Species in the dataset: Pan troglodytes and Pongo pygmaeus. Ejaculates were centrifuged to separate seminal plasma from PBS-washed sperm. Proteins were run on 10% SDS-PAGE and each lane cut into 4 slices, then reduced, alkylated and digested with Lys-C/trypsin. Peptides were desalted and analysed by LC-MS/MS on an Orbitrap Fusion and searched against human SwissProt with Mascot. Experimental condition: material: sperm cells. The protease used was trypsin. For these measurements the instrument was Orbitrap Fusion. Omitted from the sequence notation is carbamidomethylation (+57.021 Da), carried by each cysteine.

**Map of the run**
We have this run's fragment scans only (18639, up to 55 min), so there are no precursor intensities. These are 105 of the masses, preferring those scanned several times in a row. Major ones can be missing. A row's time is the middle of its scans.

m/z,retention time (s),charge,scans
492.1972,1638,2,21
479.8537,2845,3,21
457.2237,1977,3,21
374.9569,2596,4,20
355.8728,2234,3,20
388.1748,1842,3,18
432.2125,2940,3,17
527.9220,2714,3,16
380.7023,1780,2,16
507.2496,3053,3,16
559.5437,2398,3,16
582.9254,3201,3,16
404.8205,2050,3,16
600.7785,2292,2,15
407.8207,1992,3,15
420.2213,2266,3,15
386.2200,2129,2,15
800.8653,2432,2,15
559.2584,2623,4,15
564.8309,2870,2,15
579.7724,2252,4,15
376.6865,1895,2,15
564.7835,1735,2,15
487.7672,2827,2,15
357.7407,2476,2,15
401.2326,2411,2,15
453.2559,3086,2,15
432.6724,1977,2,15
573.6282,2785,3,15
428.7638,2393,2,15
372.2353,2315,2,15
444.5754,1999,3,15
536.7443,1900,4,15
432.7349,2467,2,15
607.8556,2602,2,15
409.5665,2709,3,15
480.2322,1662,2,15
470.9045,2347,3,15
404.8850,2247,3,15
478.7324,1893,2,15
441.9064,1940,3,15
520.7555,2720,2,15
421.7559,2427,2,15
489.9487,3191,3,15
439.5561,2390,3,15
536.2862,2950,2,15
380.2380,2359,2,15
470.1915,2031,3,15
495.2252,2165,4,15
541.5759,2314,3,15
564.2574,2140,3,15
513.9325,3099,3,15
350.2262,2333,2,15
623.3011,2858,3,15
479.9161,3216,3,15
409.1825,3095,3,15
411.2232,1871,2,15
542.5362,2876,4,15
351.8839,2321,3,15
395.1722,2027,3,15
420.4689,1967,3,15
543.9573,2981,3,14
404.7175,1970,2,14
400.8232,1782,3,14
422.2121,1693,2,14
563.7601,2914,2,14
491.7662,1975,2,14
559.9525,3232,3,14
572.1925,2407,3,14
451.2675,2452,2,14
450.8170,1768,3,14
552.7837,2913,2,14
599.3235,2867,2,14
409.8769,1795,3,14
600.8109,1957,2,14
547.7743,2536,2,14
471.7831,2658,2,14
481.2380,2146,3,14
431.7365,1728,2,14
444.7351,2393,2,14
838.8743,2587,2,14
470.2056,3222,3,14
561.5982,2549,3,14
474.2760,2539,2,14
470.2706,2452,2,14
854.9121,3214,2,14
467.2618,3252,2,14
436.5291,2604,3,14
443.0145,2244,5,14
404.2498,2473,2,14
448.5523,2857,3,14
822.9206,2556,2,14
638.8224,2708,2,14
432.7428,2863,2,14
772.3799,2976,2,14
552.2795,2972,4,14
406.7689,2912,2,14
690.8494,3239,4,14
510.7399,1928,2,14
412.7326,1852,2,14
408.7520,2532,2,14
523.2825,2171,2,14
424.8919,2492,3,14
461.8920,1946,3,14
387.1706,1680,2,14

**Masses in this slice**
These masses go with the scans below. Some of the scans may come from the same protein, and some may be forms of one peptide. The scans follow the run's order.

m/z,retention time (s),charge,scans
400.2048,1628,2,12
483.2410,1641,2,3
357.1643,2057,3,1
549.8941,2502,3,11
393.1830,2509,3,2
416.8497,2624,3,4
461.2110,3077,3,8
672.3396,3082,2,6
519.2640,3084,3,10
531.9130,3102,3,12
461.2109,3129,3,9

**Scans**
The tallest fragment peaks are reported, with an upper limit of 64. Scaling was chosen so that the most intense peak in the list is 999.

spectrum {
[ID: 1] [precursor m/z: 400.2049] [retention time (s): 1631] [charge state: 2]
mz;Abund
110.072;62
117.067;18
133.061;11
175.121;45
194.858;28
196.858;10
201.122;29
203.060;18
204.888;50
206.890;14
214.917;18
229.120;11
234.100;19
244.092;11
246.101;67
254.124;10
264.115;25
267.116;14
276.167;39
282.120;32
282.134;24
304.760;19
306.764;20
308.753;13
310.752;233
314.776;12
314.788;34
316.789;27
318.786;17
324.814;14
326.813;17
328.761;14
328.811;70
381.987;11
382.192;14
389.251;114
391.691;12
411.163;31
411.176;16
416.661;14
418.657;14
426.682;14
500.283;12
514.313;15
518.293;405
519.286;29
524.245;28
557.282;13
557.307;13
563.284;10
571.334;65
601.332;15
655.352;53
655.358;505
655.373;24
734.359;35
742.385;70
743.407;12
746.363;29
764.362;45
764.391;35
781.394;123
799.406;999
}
Peptide: GSHELTR (99%)
Source protein: Outer dense fiber protein 2 (G2HJV1)
Peaks accounted for:
y1 175.121
y2 276.167
y3 389.251
y4 518.293
y5 655.352
y6 742.385
b3 282.120
b4 411.163
b5 524.245
y4-18 500.283
a2 117.067
a3 254.124
prec-17^2 391.691
prec 799.406
imm. H 110.072

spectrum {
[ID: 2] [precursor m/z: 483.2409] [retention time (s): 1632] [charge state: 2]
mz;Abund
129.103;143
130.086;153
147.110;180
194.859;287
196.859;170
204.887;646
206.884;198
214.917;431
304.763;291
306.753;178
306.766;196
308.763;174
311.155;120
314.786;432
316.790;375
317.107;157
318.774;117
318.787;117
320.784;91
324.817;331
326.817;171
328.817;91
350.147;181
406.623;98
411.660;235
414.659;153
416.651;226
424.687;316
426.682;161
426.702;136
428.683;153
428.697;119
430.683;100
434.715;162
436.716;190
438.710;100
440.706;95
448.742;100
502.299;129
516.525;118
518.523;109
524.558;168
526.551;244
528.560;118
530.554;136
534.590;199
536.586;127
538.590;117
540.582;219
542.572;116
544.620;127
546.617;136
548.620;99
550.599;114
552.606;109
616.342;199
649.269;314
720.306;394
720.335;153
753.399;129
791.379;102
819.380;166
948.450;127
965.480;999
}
Peptide: (pyro)-QTHNNAAVK (90%)
Source protein: hexokinase (HK1, H2Q206)
Peaks accounted for:
y5 502.299
y6 616.342
y7 753.399
b3 350.147
b6 649.269
b7 720.306
b8 819.380
y1-18 129.103
y1-17 130.086
a8 791.379
prec 965.480

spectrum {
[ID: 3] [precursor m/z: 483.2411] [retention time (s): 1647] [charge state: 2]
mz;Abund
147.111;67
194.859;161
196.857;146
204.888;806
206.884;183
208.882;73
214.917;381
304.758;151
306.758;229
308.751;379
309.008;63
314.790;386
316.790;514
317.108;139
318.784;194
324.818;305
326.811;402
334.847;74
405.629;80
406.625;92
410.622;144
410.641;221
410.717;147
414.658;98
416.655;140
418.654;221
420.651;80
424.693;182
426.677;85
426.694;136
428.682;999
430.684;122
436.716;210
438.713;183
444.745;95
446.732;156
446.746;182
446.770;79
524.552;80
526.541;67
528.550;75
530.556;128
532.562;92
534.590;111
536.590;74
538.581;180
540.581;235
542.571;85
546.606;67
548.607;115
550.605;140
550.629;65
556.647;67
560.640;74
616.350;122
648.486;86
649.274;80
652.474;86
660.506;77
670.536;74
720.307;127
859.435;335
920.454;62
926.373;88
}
The same precursor as scan 2 and at about the same time. Recurring here: scan 2's b6, b7 and y6.
Peptide: (pyro)-QTHNNAAVK (90%)
Source protein: hexokinase (HK1, H2Q206)
Peaks accounted for:
y1 147.111
y6 616.350
b6 649.274
b7 720.307

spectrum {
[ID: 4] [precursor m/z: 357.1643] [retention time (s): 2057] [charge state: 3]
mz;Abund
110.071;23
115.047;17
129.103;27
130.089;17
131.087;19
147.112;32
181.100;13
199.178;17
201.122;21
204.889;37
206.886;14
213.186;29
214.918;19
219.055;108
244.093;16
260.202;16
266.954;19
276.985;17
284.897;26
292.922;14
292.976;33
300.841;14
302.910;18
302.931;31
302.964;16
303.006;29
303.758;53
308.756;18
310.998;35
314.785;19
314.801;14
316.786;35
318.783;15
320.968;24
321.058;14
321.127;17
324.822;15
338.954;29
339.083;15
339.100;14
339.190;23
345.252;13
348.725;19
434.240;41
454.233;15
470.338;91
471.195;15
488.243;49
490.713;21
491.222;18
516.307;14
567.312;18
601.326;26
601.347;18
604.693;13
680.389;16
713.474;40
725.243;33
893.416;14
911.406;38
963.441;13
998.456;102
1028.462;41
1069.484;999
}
Peptide: unidentified

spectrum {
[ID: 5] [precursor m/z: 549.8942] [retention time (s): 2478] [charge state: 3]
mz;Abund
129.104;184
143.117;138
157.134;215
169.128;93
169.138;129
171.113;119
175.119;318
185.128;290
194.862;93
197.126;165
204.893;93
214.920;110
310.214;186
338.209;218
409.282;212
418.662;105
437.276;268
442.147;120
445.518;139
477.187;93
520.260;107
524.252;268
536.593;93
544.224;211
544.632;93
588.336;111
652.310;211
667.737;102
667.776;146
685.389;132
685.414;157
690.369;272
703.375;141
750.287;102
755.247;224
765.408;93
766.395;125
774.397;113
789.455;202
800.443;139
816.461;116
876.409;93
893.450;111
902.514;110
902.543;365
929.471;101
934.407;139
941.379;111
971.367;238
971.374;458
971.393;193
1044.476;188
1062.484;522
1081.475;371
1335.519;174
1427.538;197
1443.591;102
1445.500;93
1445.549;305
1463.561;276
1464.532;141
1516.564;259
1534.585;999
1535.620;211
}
Peptide: LAECQDQLQGYER + a potassium ion in place of a proton (+37.956 Da) (site open) (90%)
Source protein: Outer dense fiber protein 2 (G2HJV1)
Peaks accounted for:
y1 175.119
y4 524.252
y5 652.310
y7 893.450
y10^2 667.776
y11 1463.561
y12 1534.585
b2 185.128
b6 755.247
y7-17 876.409
y11-18 1445.549
y12-18 1516.564
a2 157.134
prec-17^3 544.224

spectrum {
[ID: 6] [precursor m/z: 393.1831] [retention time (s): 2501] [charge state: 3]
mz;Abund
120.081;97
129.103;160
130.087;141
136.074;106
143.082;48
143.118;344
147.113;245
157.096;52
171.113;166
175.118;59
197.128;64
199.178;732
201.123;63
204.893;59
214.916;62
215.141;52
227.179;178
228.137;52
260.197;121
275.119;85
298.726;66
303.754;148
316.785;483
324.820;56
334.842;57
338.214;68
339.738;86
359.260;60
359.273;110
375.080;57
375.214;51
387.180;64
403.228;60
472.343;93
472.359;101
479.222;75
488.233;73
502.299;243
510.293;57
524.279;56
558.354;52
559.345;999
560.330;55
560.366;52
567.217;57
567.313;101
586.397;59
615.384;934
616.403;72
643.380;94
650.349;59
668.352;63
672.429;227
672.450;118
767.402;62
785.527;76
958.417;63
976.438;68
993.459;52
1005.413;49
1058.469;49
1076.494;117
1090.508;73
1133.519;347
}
Peptide: TTVGVDGSLYK with a calcium ion in place of two protons (+37.947 Da); the site is not settled (40%); else other (60%)
Source protein: hexokinase (HK1, H2Q206), if the peptide is right
Peaks accounted for:
y1 147.113
y4 510.293
y5 567.313
y9^2 488.233
y10 1076.494
y1-18 129.103
y1-17 130.087
y9-17 958.417
y9-18^2 479.222
y10-18 1058.469
prec-18^3 387.180
imm. Y 136.074

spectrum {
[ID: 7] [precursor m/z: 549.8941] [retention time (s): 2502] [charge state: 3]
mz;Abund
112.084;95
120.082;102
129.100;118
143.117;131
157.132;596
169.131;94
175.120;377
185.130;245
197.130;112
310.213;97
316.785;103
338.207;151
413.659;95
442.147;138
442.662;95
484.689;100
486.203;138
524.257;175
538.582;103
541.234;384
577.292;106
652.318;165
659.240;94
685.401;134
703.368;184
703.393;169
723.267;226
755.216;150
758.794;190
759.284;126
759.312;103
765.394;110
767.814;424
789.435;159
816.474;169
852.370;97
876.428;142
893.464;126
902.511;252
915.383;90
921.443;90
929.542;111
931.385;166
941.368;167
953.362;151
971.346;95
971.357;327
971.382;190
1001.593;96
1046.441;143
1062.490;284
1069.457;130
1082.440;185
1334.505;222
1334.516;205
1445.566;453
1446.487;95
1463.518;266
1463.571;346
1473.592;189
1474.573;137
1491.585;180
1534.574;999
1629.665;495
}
Same precursor as scan 5 and at about the same time. The peaks in common include that scan's b2, y1, y4, y5, y7, y11 and y12.
Peptide: LAECQDQLQGYER plus a potassium ion in place of a proton (+37.956 Da), site not determined (90%)
Source protein: Outer dense fiber protein 2 (G2HJV1)
Peaks accounted for:
y1 175.120
y4 524.257
y5 652.318
y6 765.394
y7 893.464
y8 1046.441
y10 1334.516
y11 1463.571
y12 1534.574
y12^2 767.814
b2 185.130
b12 1473.592
y7-17 876.428
y10-17^2 659.240
y11-18 1445.566
y11-18^2 723.267
y12-18^2 758.794
y12-17^2 759.284
a2 157.132

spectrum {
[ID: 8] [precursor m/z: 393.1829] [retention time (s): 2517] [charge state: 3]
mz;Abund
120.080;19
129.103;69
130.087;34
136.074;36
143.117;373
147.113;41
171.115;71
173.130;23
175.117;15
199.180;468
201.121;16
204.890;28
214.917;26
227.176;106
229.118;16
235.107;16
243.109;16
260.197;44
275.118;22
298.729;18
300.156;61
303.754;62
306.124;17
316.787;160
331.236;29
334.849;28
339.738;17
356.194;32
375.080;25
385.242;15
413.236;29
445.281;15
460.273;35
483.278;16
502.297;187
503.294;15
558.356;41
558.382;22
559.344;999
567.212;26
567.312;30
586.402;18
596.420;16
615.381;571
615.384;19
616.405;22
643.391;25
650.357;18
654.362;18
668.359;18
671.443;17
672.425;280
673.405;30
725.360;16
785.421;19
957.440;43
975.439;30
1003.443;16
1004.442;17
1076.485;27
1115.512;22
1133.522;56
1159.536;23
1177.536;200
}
Peptide: TTVGVDGSLYK with a calcium ion in place of two protons (+37.947 Da) (unlocalised) (35%); else other (65%)
Source protein: hexokinase (HK1, H2Q206), if the peptide is right
Peaks accounted for:
y1 147.113
y5 567.312
y9 975.439
y10 1076.485
y1-18 129.103
y1-17 130.087
y9-18 957.440
prec 1177.536
imm. Y 136.074

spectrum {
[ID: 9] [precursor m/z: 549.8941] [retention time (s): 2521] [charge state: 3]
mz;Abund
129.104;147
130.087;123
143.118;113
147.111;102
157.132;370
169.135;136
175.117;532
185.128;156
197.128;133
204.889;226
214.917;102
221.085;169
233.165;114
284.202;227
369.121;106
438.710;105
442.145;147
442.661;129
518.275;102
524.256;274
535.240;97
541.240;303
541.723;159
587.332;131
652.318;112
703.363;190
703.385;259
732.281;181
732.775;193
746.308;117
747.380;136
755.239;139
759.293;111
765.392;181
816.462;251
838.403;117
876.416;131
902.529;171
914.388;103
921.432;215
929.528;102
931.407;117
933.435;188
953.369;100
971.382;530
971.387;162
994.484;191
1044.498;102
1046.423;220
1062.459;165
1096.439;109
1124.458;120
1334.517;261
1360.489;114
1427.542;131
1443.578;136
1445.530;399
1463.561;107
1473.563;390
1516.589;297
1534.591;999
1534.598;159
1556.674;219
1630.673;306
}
The same precursor as scan 7 and at about the same time. A modification may sit on another residue here, which would move the fragments between the two sites. Shared peaks include scan 7's y1, y4, y5, y6, y8, y10, y11 and y12.
Peptide: LAECQDQLQGYER, carrying a calcium ion in place of two protons (+37.947 Da) at an undetermined site (90%)
Source protein: Outer dense fiber protein 2 (G2HJV1)
Peaks accounted for:
y1 175.117
y4 524.256
y5 652.318
y6 765.392
y8 1046.423
y10 1334.517
y11 1463.561
y11^2 732.281
y12 1534.591
b2 185.128
b6 755.239
b12 1473.563
y6-18 747.380
y7-17 876.416
y7-17^2 438.710
y11-18 1445.530
y12-18 1516.589
y12-17^2 759.293
a2 157.132

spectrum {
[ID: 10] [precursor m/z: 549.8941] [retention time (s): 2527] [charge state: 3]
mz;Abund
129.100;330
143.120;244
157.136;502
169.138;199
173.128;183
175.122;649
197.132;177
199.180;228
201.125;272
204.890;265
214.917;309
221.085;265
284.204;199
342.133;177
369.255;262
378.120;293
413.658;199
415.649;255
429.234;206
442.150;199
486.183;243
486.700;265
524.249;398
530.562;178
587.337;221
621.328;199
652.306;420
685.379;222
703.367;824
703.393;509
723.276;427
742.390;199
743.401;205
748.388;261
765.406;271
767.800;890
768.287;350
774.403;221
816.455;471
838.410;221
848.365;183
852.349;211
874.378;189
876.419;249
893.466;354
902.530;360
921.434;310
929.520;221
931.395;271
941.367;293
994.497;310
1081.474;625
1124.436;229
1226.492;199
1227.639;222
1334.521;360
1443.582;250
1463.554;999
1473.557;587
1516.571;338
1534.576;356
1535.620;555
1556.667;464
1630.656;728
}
Same precursor as scan 9 and at about the same time. The peaks in common include that scan's b12, y1, y4, y5, y10, y11 and y12.
Peptide: LAECQDQLQGYER, carrying a calcium ion in place of two protons (+37.947 Da) at an undetermined site (90%)
Source protein: Outer dense fiber protein 2 (G2HJV1)
Peaks accounted for:
y1 175.122
y4 524.249
y5 652.306
y10 1334.521
y11 1463.554
y12 1534.576
y12^2 767.800
b9 1124.436
b12 1473.557
y7-17 876.419
y11-18^2 723.276
y12-18 1516.571
a2 157.136

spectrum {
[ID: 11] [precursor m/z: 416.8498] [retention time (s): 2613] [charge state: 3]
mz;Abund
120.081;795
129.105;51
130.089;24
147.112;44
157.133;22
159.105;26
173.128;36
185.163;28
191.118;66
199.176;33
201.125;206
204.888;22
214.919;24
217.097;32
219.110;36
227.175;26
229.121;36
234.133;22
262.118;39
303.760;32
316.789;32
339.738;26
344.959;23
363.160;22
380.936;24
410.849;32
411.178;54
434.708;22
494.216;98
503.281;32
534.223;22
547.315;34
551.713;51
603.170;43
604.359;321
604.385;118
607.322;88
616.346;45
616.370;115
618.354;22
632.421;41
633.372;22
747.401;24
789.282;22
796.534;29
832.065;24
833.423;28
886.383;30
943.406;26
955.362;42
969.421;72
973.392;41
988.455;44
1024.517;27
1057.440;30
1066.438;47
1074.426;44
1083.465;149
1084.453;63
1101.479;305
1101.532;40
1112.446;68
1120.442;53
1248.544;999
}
Peptide: FNTSDVSAIEK, carrying a calcium ion in place of two protons (+37.947 Da) at an undetermined site (90%)
Source protein: hexokinase (HK1, H2Q206)
Peaks accounted for:
y1 147.112
y5 547.315
y8 886.383
y9^2 494.216
y10 1101.479
b2 262.118
b3 363.160
b5 603.170
b7 789.282
b9 973.392
y1-17 130.089
y9-18 969.421
y10-18 1083.465
y10-17 1084.453
prec-18^3 410.849
prec-17^3 411.178
prec 1248.544
imm. F 120.081

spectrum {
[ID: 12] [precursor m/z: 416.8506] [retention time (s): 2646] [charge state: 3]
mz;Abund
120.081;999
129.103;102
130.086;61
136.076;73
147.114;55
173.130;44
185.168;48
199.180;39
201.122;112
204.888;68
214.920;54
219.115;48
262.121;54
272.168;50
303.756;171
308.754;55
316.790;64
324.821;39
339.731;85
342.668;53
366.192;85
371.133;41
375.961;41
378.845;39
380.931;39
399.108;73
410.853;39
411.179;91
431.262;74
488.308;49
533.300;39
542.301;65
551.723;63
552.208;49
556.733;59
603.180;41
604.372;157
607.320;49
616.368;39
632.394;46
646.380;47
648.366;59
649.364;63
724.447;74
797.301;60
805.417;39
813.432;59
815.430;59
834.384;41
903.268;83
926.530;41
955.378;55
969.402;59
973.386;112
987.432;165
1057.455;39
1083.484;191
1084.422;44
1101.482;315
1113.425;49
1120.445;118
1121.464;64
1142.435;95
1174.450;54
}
The same precursor as scan 11. Recurring here: scan 11's b2, b5, b9, y1 and y10.
Peptide: FNTSDVSAIEK, carrying a calcium ion in place of two protons (+37.947 Da) at an undetermined site (85%); else other (15%)
Source protein: hexokinase (HK1, H2Q206)
Peaks accounted for:
y1 147.114
y6 646.380
y9 987.432
y10 1101.482
b2 262.121
b5 603.180
b9 973.386
y1-18 129.103
y1-17 130.086
y10-18 1083.484
b9-18 955.378
b10-18 1084.422
prec-18^3 410.853
prec-17^3 411.179
imm. F 120.081

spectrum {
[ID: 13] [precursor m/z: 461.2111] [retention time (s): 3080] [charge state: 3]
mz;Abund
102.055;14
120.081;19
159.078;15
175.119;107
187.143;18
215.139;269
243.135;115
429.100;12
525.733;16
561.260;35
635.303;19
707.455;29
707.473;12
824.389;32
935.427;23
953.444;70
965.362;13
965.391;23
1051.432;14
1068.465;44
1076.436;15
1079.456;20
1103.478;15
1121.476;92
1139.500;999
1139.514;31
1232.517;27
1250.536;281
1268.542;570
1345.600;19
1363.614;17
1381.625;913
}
Peptide: LEADEVAAQLER, carrying a calcium ion in place of two protons (+37.947 Da) at an undetermined site (90%)
Source protein: Outer dense fiber protein 2 (G2HJV1)
Peaks accounted for:
y1 175.119
y8 953.444
y9 1068.465
y10 1139.500
y11 1268.542
b2 243.135
b9 965.391
y8-18 935.427
y9-17 1051.432
y9-18^2 525.733
y11-18 1250.536
a2 215.139
prec 1381.625
imm. E 102.055

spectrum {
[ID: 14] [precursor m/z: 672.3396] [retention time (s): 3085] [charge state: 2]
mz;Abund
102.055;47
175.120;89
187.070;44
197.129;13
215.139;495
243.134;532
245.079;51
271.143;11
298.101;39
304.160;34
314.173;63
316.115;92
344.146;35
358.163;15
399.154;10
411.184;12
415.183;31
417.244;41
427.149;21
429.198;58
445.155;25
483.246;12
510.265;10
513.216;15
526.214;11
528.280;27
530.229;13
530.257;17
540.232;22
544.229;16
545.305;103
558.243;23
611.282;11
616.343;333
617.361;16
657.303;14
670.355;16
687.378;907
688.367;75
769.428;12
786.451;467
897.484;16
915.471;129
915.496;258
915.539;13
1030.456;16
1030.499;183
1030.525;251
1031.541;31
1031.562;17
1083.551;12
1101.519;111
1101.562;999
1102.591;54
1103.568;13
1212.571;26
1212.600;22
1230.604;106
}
Against scan 13, this peptide measures about 37.95 Da lighter. Shared peaks include scan 13's b2 and y1. Moved by the same mass: that scan's y8 to 915.496, y9 to 1030.525, y10 to 1101.562, y11 to 1230.604.
Peptide: LEADEVAAQLER (99%)
Source protein: Outer dense fiber protein 2 (G2HJV1)
Peaks accounted for:
y1 175.120
y2 304.160
y3 417.244
y4 545.305
y5 616.343
y6 687.378
y7 786.451
y8 915.496
y9 1030.525
y10 1101.562
y11 1230.604
b2 243.134
b3 314.173
b4 429.198
b5 558.243
b6 657.303
y4-17 528.280
y6-17 670.355
y7-17 769.428
y8-18 897.484
y10-18 1083.551
y11-18 1212.571
b4-18 411.184
b5-18 540.232
a2 215.139
internal AD 187.070
internal DE 245.079
internal AAQ 271.143
internal EAD 316.115
internal DEV 344.146
internal ADEV 415.183
internal EADE 445.155
imm. E 102.055

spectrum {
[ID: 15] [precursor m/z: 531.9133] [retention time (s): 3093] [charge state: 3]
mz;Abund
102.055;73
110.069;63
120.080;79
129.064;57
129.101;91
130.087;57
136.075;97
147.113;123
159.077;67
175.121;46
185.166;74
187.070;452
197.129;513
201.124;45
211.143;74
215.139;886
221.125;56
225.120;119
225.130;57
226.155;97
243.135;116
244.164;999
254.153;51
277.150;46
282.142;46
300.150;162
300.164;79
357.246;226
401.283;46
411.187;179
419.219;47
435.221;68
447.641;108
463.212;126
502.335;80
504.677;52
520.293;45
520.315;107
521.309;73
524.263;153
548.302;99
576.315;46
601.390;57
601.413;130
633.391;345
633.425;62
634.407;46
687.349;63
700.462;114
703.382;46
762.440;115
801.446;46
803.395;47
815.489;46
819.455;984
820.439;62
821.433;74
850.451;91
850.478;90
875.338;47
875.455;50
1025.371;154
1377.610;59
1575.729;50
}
Peptide: ATDCVGHDVVTLLR + a calcium ion in place of two protons (+37.947 Da) (site open) (40%); else other (60%)
Source protein: hexokinase (HK1, H2Q206), if the peptide is right
Peaks accounted for:
y1 175.121
y3 401.283
y4 502.335
y5 601.413
y6 700.462
y9^2 524.263
b8^2 447.641
imm. H 110.069

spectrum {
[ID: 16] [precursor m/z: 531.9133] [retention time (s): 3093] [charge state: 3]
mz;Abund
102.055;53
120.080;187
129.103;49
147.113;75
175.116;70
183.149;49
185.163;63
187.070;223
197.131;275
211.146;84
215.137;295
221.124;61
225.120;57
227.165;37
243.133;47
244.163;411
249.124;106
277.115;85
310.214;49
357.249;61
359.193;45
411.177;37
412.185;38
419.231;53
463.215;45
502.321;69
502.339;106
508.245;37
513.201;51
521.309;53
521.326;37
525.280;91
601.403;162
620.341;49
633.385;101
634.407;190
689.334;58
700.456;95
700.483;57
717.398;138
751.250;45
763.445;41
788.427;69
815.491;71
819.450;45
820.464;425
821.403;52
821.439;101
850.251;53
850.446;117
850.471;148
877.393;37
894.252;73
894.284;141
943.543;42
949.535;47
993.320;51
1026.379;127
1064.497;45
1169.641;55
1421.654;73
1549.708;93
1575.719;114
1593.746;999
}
Peptide: ATDCVGHDVVTLLR, carrying a calcium ion in place of two protons (+37.947 Da) at an undetermined site (40%); else other (60%)
Source protein: hexokinase (HK1, H2Q206), if the peptide is right
Peaks accounted for:
y1 175.116
y4 502.339
y5 601.403
y6 700.483
y7 815.491
y12 1421.654
b8 894.284
prec 1593.746

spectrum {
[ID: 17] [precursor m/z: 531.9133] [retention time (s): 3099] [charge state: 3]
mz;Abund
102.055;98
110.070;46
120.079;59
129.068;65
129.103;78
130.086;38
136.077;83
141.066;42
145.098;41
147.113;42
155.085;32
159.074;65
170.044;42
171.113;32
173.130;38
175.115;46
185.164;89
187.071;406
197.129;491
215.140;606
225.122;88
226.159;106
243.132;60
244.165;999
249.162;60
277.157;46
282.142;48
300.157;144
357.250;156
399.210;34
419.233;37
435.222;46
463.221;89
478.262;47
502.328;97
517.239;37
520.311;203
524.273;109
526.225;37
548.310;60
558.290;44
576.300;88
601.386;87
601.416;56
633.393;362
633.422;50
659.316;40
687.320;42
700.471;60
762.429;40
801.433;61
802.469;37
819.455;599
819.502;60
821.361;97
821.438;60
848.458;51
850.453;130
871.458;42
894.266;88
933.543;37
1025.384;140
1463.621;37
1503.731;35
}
Peptide: not identified

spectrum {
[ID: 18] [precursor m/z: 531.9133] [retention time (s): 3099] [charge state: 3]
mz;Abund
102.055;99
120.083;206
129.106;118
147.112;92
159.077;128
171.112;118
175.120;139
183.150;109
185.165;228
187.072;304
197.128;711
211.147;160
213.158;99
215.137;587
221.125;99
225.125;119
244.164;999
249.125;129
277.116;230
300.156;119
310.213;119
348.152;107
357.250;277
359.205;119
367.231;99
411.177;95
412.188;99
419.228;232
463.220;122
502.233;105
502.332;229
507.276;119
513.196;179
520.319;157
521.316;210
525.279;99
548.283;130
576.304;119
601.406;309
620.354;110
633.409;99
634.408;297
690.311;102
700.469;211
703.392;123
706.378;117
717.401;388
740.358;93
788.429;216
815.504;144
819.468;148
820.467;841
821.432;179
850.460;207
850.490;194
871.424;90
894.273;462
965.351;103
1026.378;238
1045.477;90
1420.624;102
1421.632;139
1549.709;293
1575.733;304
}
Peptide: ATDCVGHDVVTLLR, carrying a calcium ion in place of two protons (+37.947 Da) at an undetermined site (40%); else other (60%)
Source protein: hexokinase (HK1, H2Q206), if the peptide is right
Peaks accounted for:
y1 175.120
y4 502.332
y5 601.406
y6 700.469
y7 815.504
y12 1421.632
b8 894.273

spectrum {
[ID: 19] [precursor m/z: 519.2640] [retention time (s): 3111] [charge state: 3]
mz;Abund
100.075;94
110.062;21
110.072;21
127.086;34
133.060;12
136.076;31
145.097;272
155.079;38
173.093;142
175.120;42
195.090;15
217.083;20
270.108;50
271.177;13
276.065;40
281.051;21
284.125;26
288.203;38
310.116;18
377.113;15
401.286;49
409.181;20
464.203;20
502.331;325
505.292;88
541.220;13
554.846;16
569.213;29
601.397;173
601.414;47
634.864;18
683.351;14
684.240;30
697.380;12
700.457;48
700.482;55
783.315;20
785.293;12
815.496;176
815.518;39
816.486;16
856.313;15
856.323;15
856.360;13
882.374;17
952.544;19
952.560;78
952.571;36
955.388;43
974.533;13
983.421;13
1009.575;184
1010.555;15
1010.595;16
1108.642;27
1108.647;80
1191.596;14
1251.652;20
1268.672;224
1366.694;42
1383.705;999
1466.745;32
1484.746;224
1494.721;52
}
Peptide: ATDCVGHDVVTLLR (99%)
Source protein: hexokinase (HK1, H2Q206)
Peaks accounted for:
y1 175.120
y2 288.203
y3 401.286
y4 502.331
y5 601.397
y6 700.482
y7 815.496
y8 952.560
y9 1009.575
y9^2 505.292
y10 1108.647
y11 1268.672
y12 1383.705
y13 1484.746
b2 173.093
b8 856.323
b9 955.388
y2-17 271.177
y11-17 1251.652
y12-17 1366.694
y12-18^2 683.351
y13-18 1466.745
b2-18 155.079
b3-18 270.108
a2 145.097
internal TD 217.083
internal DC 276.065
internal GHD 310.116
internal TDC 377.113
internal VGHD 409.181
imm. H 110.072

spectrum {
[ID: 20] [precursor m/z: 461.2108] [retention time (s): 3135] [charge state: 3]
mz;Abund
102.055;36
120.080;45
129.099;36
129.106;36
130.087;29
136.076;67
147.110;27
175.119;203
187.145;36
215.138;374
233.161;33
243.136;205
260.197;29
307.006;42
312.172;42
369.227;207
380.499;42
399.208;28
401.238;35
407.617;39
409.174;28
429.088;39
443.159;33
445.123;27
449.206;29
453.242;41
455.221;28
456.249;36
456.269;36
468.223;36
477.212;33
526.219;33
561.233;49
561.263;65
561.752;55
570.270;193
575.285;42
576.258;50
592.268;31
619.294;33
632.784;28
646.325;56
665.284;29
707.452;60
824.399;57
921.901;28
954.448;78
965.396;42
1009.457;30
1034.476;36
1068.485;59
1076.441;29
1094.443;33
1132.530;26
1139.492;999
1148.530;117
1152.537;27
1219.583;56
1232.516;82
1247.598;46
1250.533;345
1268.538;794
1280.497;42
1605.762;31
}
Peptide: unidentified

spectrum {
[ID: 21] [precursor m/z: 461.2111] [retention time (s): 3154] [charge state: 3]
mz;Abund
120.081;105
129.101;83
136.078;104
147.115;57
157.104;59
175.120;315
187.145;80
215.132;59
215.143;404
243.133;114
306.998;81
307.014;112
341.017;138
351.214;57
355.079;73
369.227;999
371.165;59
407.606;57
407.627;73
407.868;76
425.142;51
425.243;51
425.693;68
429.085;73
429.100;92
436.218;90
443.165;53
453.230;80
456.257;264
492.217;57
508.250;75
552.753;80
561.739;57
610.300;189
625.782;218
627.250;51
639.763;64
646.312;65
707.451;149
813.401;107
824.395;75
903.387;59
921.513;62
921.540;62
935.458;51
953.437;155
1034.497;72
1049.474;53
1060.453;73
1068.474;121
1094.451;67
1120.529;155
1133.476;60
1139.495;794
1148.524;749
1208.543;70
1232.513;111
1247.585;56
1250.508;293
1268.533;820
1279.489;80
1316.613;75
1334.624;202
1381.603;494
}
The same precursor as scan 13. A modification may sit on another residue here, which would move the fragments between the two sites. Shared peaks include scan 13's b2, y1, y8, y9, y10 and y11.
Peptide: LEADEVAAQLER plus a calcium ion in place of two protons (+37.947 Da), site not determined (90%)
Source protein: Outer dense fiber protein 2 (G2HJV1)
Peaks accounted for:
y1 175.120
y7 824.395
y8 953.437
y9 1068.474
y10 1139.495
y11 1268.533
b2 243.133
y10-17^2 561.739
y11-18 1250.508
y11-18^2 625.782
a2 215.143

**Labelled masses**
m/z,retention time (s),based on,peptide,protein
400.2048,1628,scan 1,GSHELTR,Outer dense fiber protein 2 (G2HJV1)
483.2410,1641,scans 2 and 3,(pyro)-QTHNNAAVK,HK1
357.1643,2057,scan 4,unlabelled,-
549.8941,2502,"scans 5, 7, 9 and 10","LAECQDQLQGYER and a calcium ion in place of two protons (+37.947 Da), position not fixed by the fragments",Outer dense fiber protein 2 (G2HJV1)
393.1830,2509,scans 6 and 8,"TTVGVDGSLYK and a calcium ion in place of two protons (+37.947 Da), position not fixed by the fragments (only a guess)","HK1, if the peptide is right"
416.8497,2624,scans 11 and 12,FNTSDVSAIEK with a calcium ion in place of two protons (+37.947 Da); the site is not settled,HK1
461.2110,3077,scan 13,LEADEVAAQLER + a calcium ion in place of two protons (+37.947 Da) (site open),Outer dense fiber protein 2 (G2HJV1)
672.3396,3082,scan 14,LEADEVAAQLER,Outer dense fiber protein 2 (G2HJV1)
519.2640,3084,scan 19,ATDCVGHDVVTLLR,HK1
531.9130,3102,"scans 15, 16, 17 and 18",ATDCVGHDVVTLLR + a calcium ion in place of two protons (+37.947 Da) (site open) (only a guess),"HK1, if the peptide is right"
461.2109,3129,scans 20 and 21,"LEADEVAAQLER and a calcium ion in place of two protons (+37.947 Da), position not fixed by the fragments",Outer dense fiber protein 2 (G2HJV1)

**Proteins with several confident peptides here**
- Scans 1, 5, 7, 9, 10, 13, 14 and 21: 3 peptides of Outer dense fiber protein 2 (G2HJV1). These scans cover residues 536-547, 591-603 and 625-631 of its 638 residues.
- Scans 2, 3, 11, 12 and 19: 3 peptides of hexokinase (HK1, H2Q206). These scans cover residues 338-348, 506-514 and 629-642 of its 921 residues. Scans 6, 8, 15, 16 and 18 may belong here too.